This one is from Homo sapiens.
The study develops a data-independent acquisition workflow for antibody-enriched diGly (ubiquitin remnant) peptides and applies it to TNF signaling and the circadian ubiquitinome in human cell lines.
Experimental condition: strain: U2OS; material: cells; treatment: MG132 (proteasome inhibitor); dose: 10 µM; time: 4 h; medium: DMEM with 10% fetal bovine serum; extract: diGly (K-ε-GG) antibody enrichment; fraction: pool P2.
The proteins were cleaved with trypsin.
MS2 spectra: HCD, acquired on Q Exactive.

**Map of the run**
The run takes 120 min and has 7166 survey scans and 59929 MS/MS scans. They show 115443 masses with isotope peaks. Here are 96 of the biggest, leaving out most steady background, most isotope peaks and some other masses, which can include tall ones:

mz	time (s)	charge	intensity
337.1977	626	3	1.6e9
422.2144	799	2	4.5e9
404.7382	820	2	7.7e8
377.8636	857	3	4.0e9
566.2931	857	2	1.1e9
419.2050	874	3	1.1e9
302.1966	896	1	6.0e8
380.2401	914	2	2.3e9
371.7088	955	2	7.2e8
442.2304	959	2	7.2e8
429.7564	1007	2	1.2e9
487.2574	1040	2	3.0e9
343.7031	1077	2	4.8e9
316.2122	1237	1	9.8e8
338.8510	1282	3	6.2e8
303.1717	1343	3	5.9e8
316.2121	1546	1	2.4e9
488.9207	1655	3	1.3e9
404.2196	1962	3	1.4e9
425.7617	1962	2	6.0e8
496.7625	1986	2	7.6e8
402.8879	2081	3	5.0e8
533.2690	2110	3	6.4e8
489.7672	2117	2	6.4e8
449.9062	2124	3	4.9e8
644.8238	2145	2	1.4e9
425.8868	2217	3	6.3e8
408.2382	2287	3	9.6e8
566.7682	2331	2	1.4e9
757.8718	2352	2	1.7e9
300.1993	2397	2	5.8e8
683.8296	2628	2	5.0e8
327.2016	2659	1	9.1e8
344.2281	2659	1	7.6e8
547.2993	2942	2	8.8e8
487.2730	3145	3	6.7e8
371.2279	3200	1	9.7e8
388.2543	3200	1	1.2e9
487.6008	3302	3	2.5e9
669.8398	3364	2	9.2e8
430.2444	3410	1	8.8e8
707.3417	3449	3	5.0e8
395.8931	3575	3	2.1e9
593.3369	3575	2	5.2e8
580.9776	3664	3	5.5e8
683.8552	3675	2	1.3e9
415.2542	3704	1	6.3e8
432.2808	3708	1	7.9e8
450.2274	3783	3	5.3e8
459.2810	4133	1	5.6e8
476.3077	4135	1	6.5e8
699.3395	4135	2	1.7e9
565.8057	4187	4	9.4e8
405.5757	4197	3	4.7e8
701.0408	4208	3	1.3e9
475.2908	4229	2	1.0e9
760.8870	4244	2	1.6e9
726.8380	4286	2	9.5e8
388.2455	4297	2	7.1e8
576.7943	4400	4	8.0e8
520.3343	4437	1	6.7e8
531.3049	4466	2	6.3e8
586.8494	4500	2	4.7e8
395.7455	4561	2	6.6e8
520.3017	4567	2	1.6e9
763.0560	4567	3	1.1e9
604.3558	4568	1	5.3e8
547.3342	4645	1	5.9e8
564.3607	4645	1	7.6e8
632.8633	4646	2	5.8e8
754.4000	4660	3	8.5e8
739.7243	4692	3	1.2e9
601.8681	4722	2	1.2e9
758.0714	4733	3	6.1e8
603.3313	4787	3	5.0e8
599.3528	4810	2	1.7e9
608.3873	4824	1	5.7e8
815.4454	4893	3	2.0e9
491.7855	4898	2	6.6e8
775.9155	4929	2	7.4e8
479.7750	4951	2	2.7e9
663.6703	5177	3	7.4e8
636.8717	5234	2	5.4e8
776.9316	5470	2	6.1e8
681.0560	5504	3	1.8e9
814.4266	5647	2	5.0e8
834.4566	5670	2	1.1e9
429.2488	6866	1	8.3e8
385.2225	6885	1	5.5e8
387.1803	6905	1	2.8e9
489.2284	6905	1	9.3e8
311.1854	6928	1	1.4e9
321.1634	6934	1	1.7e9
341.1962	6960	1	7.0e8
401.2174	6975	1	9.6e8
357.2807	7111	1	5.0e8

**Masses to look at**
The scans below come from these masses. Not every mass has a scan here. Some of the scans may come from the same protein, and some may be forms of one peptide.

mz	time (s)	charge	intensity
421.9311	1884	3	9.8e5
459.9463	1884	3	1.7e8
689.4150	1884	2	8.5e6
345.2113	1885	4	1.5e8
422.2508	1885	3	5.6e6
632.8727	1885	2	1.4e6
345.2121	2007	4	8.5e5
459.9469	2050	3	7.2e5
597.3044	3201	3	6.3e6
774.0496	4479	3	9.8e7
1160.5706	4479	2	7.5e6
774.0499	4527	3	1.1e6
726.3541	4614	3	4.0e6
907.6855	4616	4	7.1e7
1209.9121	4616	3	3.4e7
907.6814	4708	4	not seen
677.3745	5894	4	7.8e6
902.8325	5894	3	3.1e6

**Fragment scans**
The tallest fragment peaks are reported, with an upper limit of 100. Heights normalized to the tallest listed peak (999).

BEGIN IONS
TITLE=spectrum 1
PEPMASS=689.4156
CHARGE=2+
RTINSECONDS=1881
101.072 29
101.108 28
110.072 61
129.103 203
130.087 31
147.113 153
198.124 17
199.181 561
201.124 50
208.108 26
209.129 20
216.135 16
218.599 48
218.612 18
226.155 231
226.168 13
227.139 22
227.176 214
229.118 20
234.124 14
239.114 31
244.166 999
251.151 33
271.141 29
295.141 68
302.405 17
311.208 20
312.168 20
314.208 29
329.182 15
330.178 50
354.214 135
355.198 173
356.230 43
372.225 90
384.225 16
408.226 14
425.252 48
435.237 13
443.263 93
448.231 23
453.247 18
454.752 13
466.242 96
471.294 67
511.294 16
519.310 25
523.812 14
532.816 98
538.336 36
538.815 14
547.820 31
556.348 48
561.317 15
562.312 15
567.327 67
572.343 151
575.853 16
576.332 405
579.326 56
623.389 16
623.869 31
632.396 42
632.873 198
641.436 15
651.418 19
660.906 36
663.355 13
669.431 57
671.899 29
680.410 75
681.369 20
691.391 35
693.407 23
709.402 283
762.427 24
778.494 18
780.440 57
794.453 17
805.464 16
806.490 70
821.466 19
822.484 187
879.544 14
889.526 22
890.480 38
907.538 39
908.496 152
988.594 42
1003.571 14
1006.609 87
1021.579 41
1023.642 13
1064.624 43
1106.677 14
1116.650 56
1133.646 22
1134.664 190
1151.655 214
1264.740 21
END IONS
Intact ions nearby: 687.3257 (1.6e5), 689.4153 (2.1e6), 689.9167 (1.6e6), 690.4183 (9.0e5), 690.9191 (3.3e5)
What each peak is:
Imm-Q: 101.072
Imm-K: 101.108
Imm-H: 110.072
y_1-H2O: 129.103
y_1-NH3: 130.087
y_1: 147.113
a_2: 199.181
int LS: 201.124
y_2-H2O: 226.155
y_2-NH3: 227.139
b_2: 227.176
int HT: 239.114
y_2: 244.166
int LH: 251.151
int SK[GG]-H2O: 312.168
b_3: 314.208
int TVQ: 329.182
int SK[GG]: 330.178
y_3-H2O: 354.214
int K[GG]L: 356.230
y_3: 372.225
int LSK[GG]-H2O: 425.252
int LSK[GG]: 443.263
int HTVQ: 466.242
y_4: 471.294
y_8-H2O++: 523.812
y_8++: 532.816
b_4-H2O: 538.336
b_4: 556.348
y_9-H2O++: 567.327
y_5: 572.343
y_9++: 576.332
y_10-H2O++: 623.869
y_10++: 632.873
a_5: 641.436
b_5-H2O: 651.418
b_5: 669.431
precursor-H2O++: 680.410
y_6-H2O: 691.391
y_6: 709.402
a_6: 778.494
y_7-NH3: 805.464
b_6: 806.490
y_7: 822.484
a_7: 879.544
b_7-H2O: 889.526
b_7: 907.538
b_8-H2O: 988.594
b_8: 1006.609
y_8: 1064.624
a_9: 1106.677
b_9-H2O: 1116.650
y_9-H2O: 1133.646
b_9: 1134.664
y_9: 1151.655
y_10: 1264.740
Best hit: ILSK[GG]LHTVQPK [99%]
Protein: 26S proteasome non-ATPase regulatory subunit 4 (PSMD4, P55036) (or a close relative)

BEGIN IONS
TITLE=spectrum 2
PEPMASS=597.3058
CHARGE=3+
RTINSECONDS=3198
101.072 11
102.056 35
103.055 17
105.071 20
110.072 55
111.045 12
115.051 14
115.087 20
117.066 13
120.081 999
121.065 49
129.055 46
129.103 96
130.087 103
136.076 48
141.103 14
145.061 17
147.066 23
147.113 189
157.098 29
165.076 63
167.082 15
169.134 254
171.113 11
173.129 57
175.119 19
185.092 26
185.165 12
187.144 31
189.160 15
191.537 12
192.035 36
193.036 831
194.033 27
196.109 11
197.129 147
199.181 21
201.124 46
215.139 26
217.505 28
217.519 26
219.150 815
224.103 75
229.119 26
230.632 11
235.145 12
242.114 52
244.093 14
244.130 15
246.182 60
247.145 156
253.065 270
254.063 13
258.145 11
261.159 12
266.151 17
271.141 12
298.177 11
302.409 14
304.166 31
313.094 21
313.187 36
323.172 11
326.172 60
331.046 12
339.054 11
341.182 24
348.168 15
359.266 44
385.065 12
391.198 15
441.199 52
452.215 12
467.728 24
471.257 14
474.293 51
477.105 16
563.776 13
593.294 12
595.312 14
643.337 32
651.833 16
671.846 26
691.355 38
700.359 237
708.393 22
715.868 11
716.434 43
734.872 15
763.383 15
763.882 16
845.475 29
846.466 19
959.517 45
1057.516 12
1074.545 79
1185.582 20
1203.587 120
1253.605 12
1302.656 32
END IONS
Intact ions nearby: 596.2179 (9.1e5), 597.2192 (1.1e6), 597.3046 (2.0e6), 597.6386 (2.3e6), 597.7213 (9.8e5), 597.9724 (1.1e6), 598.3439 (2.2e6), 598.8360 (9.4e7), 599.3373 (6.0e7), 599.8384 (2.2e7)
What each peak is:
Imm-E: 102.056
int GS-CO: 117.066
Imm-F: 120.081
y_1-H2O: 129.103
y_1-NH3: 130.087
int GS: 145.061
y_1: 147.113
int VG: 157.098
int SP-H2O: 167.082
int PV-CO: 169.134
int SP: 185.092
int PV: 197.129
int VE-CO: 201.124
a_2: 219.150
int GSP-H2O: 224.103
int VE: 229.119
int GSP: 242.114
int NE: 244.093
int VGS: 244.130
y_2: 246.182
b_2: 247.145
b_3: 304.166
int PVE: 326.172
int VGSP: 341.182
y_3: 359.266
b_4: 391.198
int PVED: 441.199
y_7-H2O++: 471.257
y_4: 474.293
y_9-H2O++: 593.294
y_10++: 651.833
y_11-H2O++: 691.355
y_11++: 700.359
y_5: 716.434
y_12-H2O++: 734.872
y_13-H2O++: 763.383
y_13-H2O++ M+1: 763.882
y_6: 845.475
y_7: 959.517
y_8-NH3: 1057.516
y_8: 1074.545
y_9-H2O: 1185.582
y_9: 1203.587
y_10: 1302.656
Best hit: FVGSPVEDNEK[GG]DLVK [99%]
Protein: 26S proteasome non-ATPase regulatory subunit 4 (PSMD4, P55036)

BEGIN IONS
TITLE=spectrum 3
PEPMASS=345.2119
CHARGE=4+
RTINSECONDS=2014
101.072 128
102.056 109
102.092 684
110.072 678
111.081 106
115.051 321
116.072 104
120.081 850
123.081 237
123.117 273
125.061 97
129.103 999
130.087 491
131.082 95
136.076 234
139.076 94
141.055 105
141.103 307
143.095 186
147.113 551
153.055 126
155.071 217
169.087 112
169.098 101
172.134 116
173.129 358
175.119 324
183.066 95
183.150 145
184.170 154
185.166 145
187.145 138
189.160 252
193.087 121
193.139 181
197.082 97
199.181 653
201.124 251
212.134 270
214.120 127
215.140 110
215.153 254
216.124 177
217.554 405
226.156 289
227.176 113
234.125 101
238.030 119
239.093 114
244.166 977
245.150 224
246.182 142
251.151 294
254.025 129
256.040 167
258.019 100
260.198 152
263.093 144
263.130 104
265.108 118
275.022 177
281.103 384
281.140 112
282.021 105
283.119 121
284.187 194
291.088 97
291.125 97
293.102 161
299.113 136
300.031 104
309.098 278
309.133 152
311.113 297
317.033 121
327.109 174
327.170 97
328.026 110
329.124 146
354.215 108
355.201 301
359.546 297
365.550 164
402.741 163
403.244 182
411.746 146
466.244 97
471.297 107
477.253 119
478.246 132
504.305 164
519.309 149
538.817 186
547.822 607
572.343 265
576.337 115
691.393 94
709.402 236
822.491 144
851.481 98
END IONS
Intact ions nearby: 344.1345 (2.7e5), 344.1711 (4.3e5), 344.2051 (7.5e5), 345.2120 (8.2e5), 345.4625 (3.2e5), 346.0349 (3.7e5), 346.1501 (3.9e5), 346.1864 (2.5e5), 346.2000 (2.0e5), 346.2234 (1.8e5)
The same neutral mass as scan 1, in a different charge state, but 2 min later. Recurring here: that scan's b_2, y_1, y_2, y_4, y_5, y_6, y_7 and y_9++.
What each peak is:
Imm-Q: 101.072
Imm-H: 110.072
y_1-H2O: 129.103
y_1-NH3: 130.087
y_1: 147.113
a_2: 199.181
y_2-H2O: 226.156
b_2: 227.176
y_2: 244.166
y_3-H2O: 354.215
y_6++: 355.201
y_7-H2O++: 402.741
y_7++: 411.746
int HTVQ: 466.244
y_4: 471.297
y_5: 572.343
y_9++: 576.337
y_6-H2O: 691.393
y_6: 709.402
y_7: 822.491
Best hit: ILSK[GG]LHTVQPK [99%]
Protein: 26S proteasome non-ATPase regulatory subunit 4 (PSMD4, P55036) (or a close relative)

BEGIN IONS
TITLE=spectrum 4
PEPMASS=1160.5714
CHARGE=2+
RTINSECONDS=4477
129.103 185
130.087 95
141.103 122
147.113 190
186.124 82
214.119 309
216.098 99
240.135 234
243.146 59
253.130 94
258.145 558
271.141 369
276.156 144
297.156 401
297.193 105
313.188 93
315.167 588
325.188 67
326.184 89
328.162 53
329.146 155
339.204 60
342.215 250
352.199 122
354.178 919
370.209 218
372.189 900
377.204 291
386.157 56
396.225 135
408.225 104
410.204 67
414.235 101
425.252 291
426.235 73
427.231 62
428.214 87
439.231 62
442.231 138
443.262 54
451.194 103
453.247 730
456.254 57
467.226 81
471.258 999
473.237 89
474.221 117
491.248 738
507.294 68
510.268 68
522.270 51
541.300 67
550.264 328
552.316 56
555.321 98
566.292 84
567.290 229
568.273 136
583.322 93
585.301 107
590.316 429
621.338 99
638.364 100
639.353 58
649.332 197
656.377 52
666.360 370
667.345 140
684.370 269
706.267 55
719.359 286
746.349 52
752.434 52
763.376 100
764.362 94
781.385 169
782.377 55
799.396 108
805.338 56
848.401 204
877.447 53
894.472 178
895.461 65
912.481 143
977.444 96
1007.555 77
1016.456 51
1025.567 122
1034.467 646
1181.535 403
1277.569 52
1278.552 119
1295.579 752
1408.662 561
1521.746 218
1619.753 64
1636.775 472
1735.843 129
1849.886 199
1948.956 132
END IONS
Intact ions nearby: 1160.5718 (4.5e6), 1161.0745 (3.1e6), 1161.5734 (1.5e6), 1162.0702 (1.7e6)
What each peak is:
y_1-H2O: 129.103
y_1-NH3: 130.087
y_1: 147.113
int VN-CO: 186.124
int VN: 214.119
int NT: 216.098
y_2-H2O: 258.145
y_2: 276.156
int VNT-H2O: 297.156
int VNV: 313.188
int VNT: 315.167
int NVD: 329.146
int K[GG]V: 342.215
b_2-H2O: 354.178
b_2: 372.189
y_3: 377.204
int VNVD: 428.214
int NVDI: 442.231
a_3: 443.262
b_3-H2O: 453.247
b_3: 471.258
y_4-H2O: 473.237
y_4-NH3: 474.221
y_4: 491.248
b_4-H2O: 567.290
b_4-NH3: 568.273
b_4: 585.301
y_5: 590.316
a_5: 656.377
b_5-H2O: 666.360
b_5-NH3: 667.345
b_5: 684.370
y_6: 719.359
b_6-H2O: 781.385
b_6-NH3: 782.377
b_6: 799.396
y_7: 848.401
b_7-H2O: 894.472
b_7-NH3: 895.461
b_7: 912.481
y_8: 977.444
b_8-H2O: 1007.555
y_9-H2O: 1016.456
b_8: 1025.567
y_9: 1034.467
y_10: 1181.535
y_11-H2O: 1277.569
y_11-NH3: 1278.552
y_11: 1295.579
y_12: 1408.662
y_13: 1521.746
y_14-NH3: 1619.753
y_14: 1636.775
y_15: 1735.843
y_16: 1849.886
y_17: 1948.956
Best hit: EK[GG]VNVDIINFGEEEVNTEK [99%]
Protein: 26S proteasome non-ATPase regulatory subunit 4 (PSMD4, P55036) (or a close relative)

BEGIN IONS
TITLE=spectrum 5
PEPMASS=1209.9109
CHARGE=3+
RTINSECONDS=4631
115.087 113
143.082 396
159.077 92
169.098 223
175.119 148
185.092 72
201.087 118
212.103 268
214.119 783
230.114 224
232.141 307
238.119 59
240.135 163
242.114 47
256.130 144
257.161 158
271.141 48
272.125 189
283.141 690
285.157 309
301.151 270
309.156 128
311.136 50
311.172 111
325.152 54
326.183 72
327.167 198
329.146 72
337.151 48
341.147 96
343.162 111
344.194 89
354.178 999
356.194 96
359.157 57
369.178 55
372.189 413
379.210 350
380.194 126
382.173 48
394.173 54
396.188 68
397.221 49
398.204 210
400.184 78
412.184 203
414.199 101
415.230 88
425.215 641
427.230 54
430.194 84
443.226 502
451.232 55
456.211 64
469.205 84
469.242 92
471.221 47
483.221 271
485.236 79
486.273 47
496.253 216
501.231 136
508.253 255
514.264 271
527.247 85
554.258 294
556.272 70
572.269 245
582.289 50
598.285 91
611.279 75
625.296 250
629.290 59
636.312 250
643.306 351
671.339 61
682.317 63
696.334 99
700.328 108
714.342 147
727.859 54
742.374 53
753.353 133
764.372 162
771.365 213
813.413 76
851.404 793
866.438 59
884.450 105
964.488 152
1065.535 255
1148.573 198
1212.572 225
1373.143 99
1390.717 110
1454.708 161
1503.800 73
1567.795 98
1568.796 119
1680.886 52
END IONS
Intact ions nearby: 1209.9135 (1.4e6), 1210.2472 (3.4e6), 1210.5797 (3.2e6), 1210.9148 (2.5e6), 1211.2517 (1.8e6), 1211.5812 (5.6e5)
What each peak is:
a_2: 115.087
b_2: 143.082
int AS: 159.077
y_1: 175.119
int AE: 201.087
int AAS-H2O: 212.103
b_3: 214.119
int AAS: 230.114
y_2: 232.141
a_4: 257.161
int AAE: 272.125
b_4: 285.157
int AAAS: 301.151
int AEAG: 329.146
int AAEA: 343.162
a_5: 344.194
b_5-H2O: 354.178
int SAAE: 359.157
b_5: 372.189
y_3: 379.210
a_6: 415.230
b_6-H2O: 425.215
b_6: 443.226
b_7-H2O: 496.253
y_4: 508.253
b_7: 514.264
b_8-H2O: 625.296
y_5: 636.312
b_8: 643.306
b_9-H2O: 696.334
b_9: 714.342
y_11++: 727.859
b_10-H2O: 753.353
y_6: 764.372
b_10: 771.365
y_7: 851.404
b_11-H2O: 866.438
b_11: 884.450
y_8: 964.488
y_9: 1065.535
y_10-CH4SO: 1148.573
y_10: 1212.572
y_11-CH4SO: 1390.717
y_11: 1454.708
y_12-CH4SO: 1503.800
y_12: 1567.795
y_12 M+1: 1568.796
y_13: 1680.886
Best hit: AAAASAAEAGIATTGTEDSDDALLK[GG]M[Oxidation]TISQQEFGR [99%]
Protein: 26S proteasome non-ATPase regulatory subunit 4 (PSMD4, P55036)

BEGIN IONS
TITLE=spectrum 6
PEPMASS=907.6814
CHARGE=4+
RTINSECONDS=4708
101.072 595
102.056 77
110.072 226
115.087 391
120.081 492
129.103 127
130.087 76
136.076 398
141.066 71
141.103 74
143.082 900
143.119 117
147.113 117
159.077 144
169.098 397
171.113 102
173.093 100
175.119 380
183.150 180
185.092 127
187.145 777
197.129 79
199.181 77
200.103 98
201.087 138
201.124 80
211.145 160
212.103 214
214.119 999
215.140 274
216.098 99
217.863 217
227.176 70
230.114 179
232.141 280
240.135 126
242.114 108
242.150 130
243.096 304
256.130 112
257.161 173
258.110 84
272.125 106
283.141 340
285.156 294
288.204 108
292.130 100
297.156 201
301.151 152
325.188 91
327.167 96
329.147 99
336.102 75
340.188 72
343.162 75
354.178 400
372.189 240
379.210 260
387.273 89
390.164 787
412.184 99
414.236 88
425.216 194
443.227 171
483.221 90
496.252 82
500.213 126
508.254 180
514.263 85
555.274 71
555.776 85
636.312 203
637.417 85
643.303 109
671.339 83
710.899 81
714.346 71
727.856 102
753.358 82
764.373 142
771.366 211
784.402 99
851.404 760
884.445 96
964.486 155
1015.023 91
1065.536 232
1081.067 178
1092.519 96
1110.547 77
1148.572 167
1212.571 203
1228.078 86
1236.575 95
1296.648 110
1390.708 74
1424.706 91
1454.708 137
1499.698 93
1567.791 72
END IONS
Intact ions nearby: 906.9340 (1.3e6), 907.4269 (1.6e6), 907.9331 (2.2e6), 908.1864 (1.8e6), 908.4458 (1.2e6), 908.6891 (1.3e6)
Same neutral mass as scan 5, in a different charge state. The peaks in common include scan 5's y_6, y_7, y_8, y_9, y_10, y_11, y_11++ and y_12.
What each peak is:
Imm-Q: 101.072
Imm-E: 102.056
a_2: 115.087
Imm-F: 120.081
int AS-H2O: 141.066
b_2: 143.082
int GI-CO: 143.119
int AS: 159.077
int GI: 171.113
int AT: 173.093
y_1: 175.119
int TI-CO: 187.145
int TI-H2O: 197.129
int LL-CO: 199.181
int AE: 201.087
int IS: 201.124
int AAS-H2O: 212.103
b_3: 214.119
int TI: 215.140
int SQ: 216.098
int LL: 227.176
int AAS: 230.114
y_2: 232.141
int AGI: 242.150
a_4: 257.161
int QE: 258.110
int AAE: 272.125
b_4: 285.156
int AAAS: 301.151
int AEAG: 329.147
int AAEA: 343.162
b_5-H2O: 354.178
b_5: 372.189
y_3: 379.210
b_6-H2O: 425.216
b_6: 443.227
b_7-H2O: 496.252
y_4: 508.254
b_7: 514.263
y_5: 636.312
b_8: 643.303
b_9: 714.346
y_11++: 727.856
b_10-H2O: 753.358
y_6: 764.373
b_10: 771.366
y_12++: 784.402
y_7: 851.404
b_11: 884.445
y_8: 964.486
y_9: 1065.536
y_18++: 1092.519
y_10-CH4SO: 1148.572
y_10: 1212.571
y_11-CH4SO: 1390.708
y_11: 1454.708
y_12: 1567.791
Best hit: AAAASAAEAGIATTGTEDSDDALLK[GG]M[Oxidation]TISQQEFGR [99%]
Protein: 26S proteasome non-ATPase regulatory subunit 4 (PSMD4, P55036)

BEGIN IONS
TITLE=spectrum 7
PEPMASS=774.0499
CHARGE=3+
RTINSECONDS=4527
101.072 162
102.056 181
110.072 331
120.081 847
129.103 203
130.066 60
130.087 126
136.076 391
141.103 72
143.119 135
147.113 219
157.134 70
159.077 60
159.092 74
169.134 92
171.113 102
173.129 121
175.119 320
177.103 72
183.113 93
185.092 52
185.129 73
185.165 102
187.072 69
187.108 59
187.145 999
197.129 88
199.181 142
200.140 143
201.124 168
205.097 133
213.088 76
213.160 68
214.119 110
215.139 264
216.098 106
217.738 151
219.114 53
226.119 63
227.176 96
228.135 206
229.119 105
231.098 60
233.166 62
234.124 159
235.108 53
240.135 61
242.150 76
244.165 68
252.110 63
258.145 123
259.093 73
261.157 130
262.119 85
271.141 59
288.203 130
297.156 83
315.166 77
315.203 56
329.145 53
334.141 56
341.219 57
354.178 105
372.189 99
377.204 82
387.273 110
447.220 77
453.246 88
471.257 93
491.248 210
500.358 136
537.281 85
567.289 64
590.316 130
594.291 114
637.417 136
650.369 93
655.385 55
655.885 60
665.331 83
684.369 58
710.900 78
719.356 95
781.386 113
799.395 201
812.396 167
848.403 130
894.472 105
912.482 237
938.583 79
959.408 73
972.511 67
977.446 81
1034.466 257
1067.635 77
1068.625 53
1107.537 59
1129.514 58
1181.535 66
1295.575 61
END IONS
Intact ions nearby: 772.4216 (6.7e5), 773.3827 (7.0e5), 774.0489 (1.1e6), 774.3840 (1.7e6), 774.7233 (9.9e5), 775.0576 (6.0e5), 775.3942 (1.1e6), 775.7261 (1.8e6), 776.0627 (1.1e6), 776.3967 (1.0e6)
Same neutral mass as scan 4, in a different charge state. The peaks in common include that scan's y_4, y_5, y_6, y_7, y_8, y_9, y_10 and y_11.
What each peak is:
a_1: 102.056
Imm-F: 120.081
y_1-H2O: 129.103
y_1-NH3: 130.087
y_1: 147.113
y_2-H2O: 258.145
int VNT-H2O: 297.156
int VNT: 315.166
int NVD: 329.145
int FGE: 334.141
int IIN: 341.219
b_2-H2O: 354.178
b_2: 372.189
y_3: 377.204
b_3-H2O: 453.246
b_3: 471.257
y_4: 491.248
b_4-H2O: 567.289
y_5: 590.316
b_5: 684.369
y_6: 719.356
b_6-H2O: 781.386
b_6: 799.395
y_7: 848.403
b_7-H2O: 894.472
b_7: 912.482
y_8: 977.446
y_9: 1034.466
y_10: 1181.535
y_11: 1295.575
Best hit: EK[GG]VNVDIINFGEEEVNTEK [99%]
Protein: 26S proteasome non-ATPase regulatory subunit 4 (PSMD4, P55036) (or a close relative)

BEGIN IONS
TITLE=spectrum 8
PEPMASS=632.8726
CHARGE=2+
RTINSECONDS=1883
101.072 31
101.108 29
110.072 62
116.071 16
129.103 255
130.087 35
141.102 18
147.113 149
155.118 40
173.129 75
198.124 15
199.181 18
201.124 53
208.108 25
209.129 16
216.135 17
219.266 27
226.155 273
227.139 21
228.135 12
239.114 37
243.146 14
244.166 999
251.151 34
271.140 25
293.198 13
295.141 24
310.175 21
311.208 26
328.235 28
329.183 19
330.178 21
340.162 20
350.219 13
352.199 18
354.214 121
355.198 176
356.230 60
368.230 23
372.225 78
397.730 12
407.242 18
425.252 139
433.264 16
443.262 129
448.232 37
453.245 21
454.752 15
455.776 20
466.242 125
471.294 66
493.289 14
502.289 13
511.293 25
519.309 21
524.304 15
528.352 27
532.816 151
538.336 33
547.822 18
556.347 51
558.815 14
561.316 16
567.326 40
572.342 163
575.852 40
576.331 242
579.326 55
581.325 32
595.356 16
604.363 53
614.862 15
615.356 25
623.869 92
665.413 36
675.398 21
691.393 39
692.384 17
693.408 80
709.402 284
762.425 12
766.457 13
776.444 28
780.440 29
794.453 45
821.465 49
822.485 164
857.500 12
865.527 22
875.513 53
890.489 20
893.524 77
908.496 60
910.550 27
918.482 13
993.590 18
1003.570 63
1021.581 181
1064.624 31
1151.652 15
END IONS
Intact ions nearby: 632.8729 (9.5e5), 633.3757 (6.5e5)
Relative to scan 1, this peptide measures about 113.09 Da lighter. The two peak together, so the shorter may have broken off the longer in the ion source. The peaks in common include that scan's y_4, y_5, y_6, y_7, y_8, y_8++, y_9 and y_9++. Moved by the same mass: scan 1's b_3 to 201.124 (b_2 here), b_4 to 443.262 (b_3 here), b_5 to 556.347 (b_4 here), b_6 to 693.408 (b_5 here), b_7 to 794.453 (b_6 here).
What each peak is:
Imm-Q: 101.072
Imm-K: 101.108
Imm-H: 110.072
y_1-H2O: 129.103
y_1-NH3: 130.087
y_1: 147.113
a_2: 173.129
b_2: 201.124
y_2-H2O: 226.155
y_2-NH3: 227.139
int VQ: 228.135
int HT: 239.114
y_2: 244.166
int LH: 251.151
int K[GG]L-CO: 328.235
int TVQ: 329.183
int SK[GG]: 330.178
int LHT: 352.199
y_3-H2O: 354.214
int K[GG]L: 356.230
y_3: 372.225
b_6++: 397.730
b_3-H2O: 425.252
b_3: 443.262
int HTVQ: 466.242
y_4: 471.294
int K[GG]LH: 493.289
b_8-H2O++: 502.289
b_8++: 511.293
y_8-NH3++: 524.304
a_4: 528.352
y_8++: 532.816
b_4-H2O: 538.336
b_4: 556.347
y_9-H2O++: 567.326
y_5: 572.342
y_9++: 576.331
precursor-H2O++: 623.869
a_5: 665.413
b_5-H2O: 675.398
y_6-H2O: 691.393
b_5: 693.408
y_6: 709.402
a_6: 766.457
b_6-H2O: 776.444
b_6: 794.453
y_7: 822.485
a_7: 865.527
b_7-H2O: 875.513
b_7: 893.524
a_8: 993.590
b_8-H2O: 1003.570
b_8: 1021.581
y_8: 1064.624
y_9: 1151.652
Best hit: LSK[GG]LHTVQPK [99%]
Protein: 26S proteasome non-ATPase regulatory subunit 4 (PSMD4, P55036) (or a close relative)

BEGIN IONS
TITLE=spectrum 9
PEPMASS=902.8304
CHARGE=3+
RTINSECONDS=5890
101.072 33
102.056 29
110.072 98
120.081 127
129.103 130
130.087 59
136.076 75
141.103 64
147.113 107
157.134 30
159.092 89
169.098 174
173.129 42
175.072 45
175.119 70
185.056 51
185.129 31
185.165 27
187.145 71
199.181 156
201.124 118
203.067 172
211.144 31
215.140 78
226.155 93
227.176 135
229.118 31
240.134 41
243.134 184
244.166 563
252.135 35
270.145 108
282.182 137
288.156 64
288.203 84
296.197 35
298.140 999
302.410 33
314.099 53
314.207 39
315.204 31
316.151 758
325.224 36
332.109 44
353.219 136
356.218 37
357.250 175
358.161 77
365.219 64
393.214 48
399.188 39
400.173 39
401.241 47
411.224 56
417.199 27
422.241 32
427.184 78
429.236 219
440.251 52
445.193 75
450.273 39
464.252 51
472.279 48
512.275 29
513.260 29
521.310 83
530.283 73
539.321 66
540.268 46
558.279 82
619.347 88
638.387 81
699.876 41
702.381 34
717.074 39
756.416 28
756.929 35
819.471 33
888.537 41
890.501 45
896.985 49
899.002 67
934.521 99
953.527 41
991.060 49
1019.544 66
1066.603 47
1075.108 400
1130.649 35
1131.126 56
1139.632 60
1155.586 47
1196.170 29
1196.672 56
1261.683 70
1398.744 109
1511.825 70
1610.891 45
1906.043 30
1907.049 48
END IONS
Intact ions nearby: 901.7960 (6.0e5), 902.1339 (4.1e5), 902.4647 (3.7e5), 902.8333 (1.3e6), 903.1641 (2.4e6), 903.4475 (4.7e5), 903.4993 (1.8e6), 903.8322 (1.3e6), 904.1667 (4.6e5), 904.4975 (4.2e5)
What each peak is:
Imm-E: 102.056
Imm-H: 110.072
Imm-F: 120.081
y_1-H2O: 129.103
y_1-NH3: 130.087
int PA-CO: 141.103
y_1: 147.113
int AL-CO: 157.134
int PA: 169.098
int SL-CO: 173.129
a_2: 175.072
b_2-H2O: 185.056
int AL: 185.129
int LL-CO: 199.181
int SL: 201.124
b_2: 203.067
int LP: 211.144
int LE-CO: 215.140
y_2-H2O: 226.155
int LL: 227.176
int DL: 229.118
int LE: 243.134
y_2: 244.166
int PAL: 282.182
a_3: 288.156
int SLL-H2O: 296.197
b_3-H2O: 298.140
int SLL: 314.207
b_3: 316.151
int PALA: 353.219
int LLE: 356.218
y_3: 357.250
a_4: 401.241
b_4-H2O: 411.224
b_4: 429.236
int PALAS: 440.251
y_4: 472.279
a_5: 530.283
int PALASV: 539.321
b_5-H2O: 540.268
b_5: 558.279
y_5: 619.347
y_11++: 699.876
y_12++: 756.416
y_7: 819.471
y_8: 890.501
y_15++: 899.002
y_16++: 934.521
y_17++: 991.060
y_9: 1019.544
y_19-NH3++: 1066.603
y_19++: 1075.108
y_20-NH3++: 1131.126
y_20++: 1139.632
y_21++: 1196.170
y_21++ M+1: 1196.672
y_10: 1261.683
y_11: 1398.744
y_12: 1511.825
y_13: 1610.891
Best hit: DSLLEPALASVVIHK[GG]EATVFDLPK [99%]
Protein: Fidgetin-like protein 1 (FIGNL1, Q6PIW4)

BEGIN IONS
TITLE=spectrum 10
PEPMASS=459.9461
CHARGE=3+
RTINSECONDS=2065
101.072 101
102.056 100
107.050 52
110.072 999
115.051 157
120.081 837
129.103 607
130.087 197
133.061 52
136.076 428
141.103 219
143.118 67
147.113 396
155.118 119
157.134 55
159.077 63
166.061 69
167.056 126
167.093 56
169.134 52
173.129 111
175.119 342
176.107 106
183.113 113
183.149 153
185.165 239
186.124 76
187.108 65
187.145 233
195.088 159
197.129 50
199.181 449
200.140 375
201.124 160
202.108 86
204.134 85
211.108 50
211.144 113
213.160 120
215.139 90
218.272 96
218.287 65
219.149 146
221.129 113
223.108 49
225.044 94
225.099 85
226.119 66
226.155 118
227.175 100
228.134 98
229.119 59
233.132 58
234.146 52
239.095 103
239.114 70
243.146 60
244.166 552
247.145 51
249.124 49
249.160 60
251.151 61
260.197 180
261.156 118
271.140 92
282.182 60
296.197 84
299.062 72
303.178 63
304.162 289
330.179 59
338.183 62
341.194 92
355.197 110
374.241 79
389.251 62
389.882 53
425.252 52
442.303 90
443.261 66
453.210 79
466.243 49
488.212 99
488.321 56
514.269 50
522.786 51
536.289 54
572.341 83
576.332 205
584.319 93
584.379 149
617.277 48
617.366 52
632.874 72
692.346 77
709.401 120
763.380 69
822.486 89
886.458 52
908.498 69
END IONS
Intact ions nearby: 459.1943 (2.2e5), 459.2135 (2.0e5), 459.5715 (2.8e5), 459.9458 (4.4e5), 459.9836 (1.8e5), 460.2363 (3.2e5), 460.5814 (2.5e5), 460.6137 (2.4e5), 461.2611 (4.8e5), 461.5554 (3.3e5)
Same neutral mass as scan 1, at another charge, but 3 min later. Shared peaks include that scan's b_2, y_1, y_2, y_5, y_6, y_7, y_9++ and y_10++.
What each peak is:
Imm-Q: 101.072
Imm-H: 110.072
y_1-H2O: 129.103
y_1-NH3: 130.087
y_1: 147.113
a_2: 199.181
y_2-H2O: 226.155
b_2: 227.175
y_2: 244.166
b_3-H2O: 296.197
int HTV: 338.183
int LSK[GG]-H2O: 425.252
int LSK[GG]: 443.261
int HTVQ: 466.243
y_5: 572.341
y_9++: 576.332
y_10++: 632.874
y_6: 709.401
y_7: 822.486
Best hit: ILSK[GG]LHTVQPK [99%]
Protein: 26S proteasome non-ATPase regulatory subunit 4 (PSMD4, P55036) (or a close relative)

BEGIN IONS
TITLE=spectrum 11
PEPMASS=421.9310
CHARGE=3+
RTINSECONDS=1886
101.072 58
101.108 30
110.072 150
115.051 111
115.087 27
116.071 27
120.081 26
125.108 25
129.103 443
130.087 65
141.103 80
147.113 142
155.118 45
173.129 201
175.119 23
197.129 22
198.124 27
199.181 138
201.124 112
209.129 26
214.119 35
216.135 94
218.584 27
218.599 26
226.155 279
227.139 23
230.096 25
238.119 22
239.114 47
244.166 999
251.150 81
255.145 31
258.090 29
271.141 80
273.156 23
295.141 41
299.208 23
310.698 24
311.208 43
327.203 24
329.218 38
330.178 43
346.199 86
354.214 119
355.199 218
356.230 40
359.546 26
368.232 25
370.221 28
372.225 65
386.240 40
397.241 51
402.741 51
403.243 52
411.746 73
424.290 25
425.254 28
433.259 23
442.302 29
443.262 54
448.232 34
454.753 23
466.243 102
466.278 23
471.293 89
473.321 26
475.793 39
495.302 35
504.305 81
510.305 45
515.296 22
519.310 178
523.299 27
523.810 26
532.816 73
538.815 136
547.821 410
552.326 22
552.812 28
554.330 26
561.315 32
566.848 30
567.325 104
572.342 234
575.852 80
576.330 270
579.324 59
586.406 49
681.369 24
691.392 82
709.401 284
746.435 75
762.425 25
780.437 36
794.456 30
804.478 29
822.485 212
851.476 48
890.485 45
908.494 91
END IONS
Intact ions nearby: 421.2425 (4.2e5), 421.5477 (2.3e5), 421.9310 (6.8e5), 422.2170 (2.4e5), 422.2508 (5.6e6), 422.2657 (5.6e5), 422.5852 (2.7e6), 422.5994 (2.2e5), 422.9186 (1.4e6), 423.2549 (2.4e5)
Compared with scan 10, this peptide measures about 114.05 Da lighter. Shared peaks include that scan's y_1, y_2, y_5, y_6 and y_7. Shifted by that mass, divided by the ion's charge: that scan's y_9++ to 519.310, y_10++ to 575.852.
What each peak is:
Imm-Q: 101.072
Imm-K: 101.108
Imm-H: 110.072
y_1-H2O: 129.103
y_1-NH3: 130.087
y_1: 147.113
int LS-CO: 173.129
int SK-H2O: 198.124
a_2: 199.181
int LS: 201.124
int SK: 216.135
y_2-H2O: 226.155
y_2-NH3: 227.139
int HT: 239.114
y_2: 244.166
int LH: 251.150
int LSK-H2O: 311.208
int LSK: 329.218
y_6-H2O++: 346.199
y_3-H2O: 354.214
y_3: 372.225
y_7-H2O++: 402.741
y_7-H2O++ M+1: 403.243
y_7++: 411.746
b_4-H2O: 424.290
b_4: 442.302
int HTVQ: 466.243
int SKLH: 466.278
y_4: 471.293
y_8++: 475.793
y_9-H2O++: 510.305
y_9++: 519.310
y_5-H2O: 554.330
y_10-H2O++: 566.848
y_5: 572.342
y_10++: 575.852
y_6-H2O: 691.392
y_6: 709.401
y_7-H2O: 804.478
y_7: 822.485
Best hit: ILSKLHTVQPK [99%]
Protein: 26S proteasome non-ATPase regulatory subunit 4 (PSMD4, P55036) (or a close relative)

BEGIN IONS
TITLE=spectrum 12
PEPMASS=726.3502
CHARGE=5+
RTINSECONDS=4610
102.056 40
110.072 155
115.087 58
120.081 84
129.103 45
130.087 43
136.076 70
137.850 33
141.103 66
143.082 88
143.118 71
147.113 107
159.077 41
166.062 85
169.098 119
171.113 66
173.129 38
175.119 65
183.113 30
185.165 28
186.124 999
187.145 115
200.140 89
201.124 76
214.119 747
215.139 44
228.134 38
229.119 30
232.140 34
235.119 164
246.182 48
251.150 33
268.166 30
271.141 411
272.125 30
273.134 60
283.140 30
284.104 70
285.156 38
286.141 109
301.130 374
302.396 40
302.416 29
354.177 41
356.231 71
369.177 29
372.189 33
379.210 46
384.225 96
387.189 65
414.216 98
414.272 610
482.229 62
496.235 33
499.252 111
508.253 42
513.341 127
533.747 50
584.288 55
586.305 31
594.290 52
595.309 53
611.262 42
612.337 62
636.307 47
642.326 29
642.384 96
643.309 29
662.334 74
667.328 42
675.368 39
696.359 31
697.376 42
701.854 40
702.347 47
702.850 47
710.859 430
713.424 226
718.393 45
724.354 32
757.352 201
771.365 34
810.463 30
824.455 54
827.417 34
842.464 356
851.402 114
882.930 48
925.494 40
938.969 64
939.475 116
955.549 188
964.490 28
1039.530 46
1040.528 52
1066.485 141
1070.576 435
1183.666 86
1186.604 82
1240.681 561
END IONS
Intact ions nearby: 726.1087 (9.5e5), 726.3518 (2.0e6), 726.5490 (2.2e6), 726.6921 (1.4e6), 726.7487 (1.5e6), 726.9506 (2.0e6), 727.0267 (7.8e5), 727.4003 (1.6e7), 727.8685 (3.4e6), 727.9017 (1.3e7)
The same neutral mass as scan 5, at another charge and at about the same time. The peaks in common include scan 5's b_10, y_1, y_2, y_3, y_4, y_5, y_7 and y_8.
What each peak is:
Imm-E: 102.056
a_2: 115.087
Imm-F: 120.081
b_2: 143.082
y_1: 175.119
a_3: 186.124
b_3: 214.119
y_2: 232.140
int AAE: 272.125
b_4: 285.156
b_5-H2O: 354.177
b_5: 372.189
y_3: 379.210
y_4: 508.253
y_5: 636.307
b_8: 643.309
b_10: 771.365
y_7: 851.402
y_8: 964.490
Best hit: AAAASAAEAGIATTGTEDSDDALLK[GG]M[Oxidation]TISQQEFGR [90%]
Protein: 26S proteasome non-ATPase regulatory subunit 4 (PSMD4, P55036)
Probably co-isolated: YHIDLDPHFNDILGQHSR [z=3] - b_2 301.130, b_3 414.216, y_5 584.288, b_5 642.326, y_6 697.376, b_6 757.352, y_7 810.463, y_9 1039.530, y_10 1186.604

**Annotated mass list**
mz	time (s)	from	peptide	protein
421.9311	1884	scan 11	ILSKLHTVQPK	PSMD4 (or a close relative)
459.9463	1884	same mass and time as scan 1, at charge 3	ILSK[GG]LHTVQPK	PSMD4 (or a close relative)
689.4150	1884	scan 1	ILSK[GG]LHTVQPK	PSMD4 (or a close relative)
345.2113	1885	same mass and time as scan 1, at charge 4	ILSK[GG]LHTVQPK	PSMD4 (or a close relative)
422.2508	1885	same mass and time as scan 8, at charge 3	LSK[GG]LHTVQPK	PSMD4 (or a close relative)
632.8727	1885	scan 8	LSK[GG]LHTVQPK	PSMD4 (or a close relative)
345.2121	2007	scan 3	ILSK[GG]LHTVQPK	PSMD4 (or a close relative)
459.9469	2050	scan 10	ILSK[GG]LHTVQPK	PSMD4 (or a close relative)
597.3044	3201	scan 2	FVGSPVEDNEK[GG]DLVK	PSMD4
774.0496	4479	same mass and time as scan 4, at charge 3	EK[GG]VNVDIINFGEEEVNTEK	PSMD4 (or a close relative)
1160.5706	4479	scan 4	EK[GG]VNVDIINFGEEEVNTEK	PSMD4 (or a close relative)
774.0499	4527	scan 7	EK[GG]VNVDIINFGEEEVNTEK	PSMD4 (or a close relative)
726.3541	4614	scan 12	AAAASAAEAGIATTGTEDSDDALLK[GG]M[Oxidation]TISQQEFGR	PSMD4
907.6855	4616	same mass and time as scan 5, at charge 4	AAAASAAEAGIATTGTEDSDDALLK[GG]M[Oxidation]TISQQEFGR	PSMD4
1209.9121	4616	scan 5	AAAASAAEAGIATTGTEDSDDALLK[GG]M[Oxidation]TISQQEFGR	PSMD4
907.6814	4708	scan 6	AAAASAAEAGIATTGTEDSDDALLK[GG]M[Oxidation]TISQQEFGR	PSMD4
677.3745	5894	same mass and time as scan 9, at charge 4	DSLLEPALASVVIHK[GG]EATVFDLPK	FIGNL1
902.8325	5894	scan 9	DSLLEPALASVVIHK[GG]EATVFDLPK	FIGNL1

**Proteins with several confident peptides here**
- Scans 1, 2, 3, 4, 5, 6, 7, 8, 10, 11 and 12: 5 peptides of 26S proteasome non-ATPase regulatory subunit 4 (PSMD4, P55036). These scans cover residues 71-81, 112-126, 134-152 and 238-272 of its 377 residues. 3 of the peptides could also come from a close relative.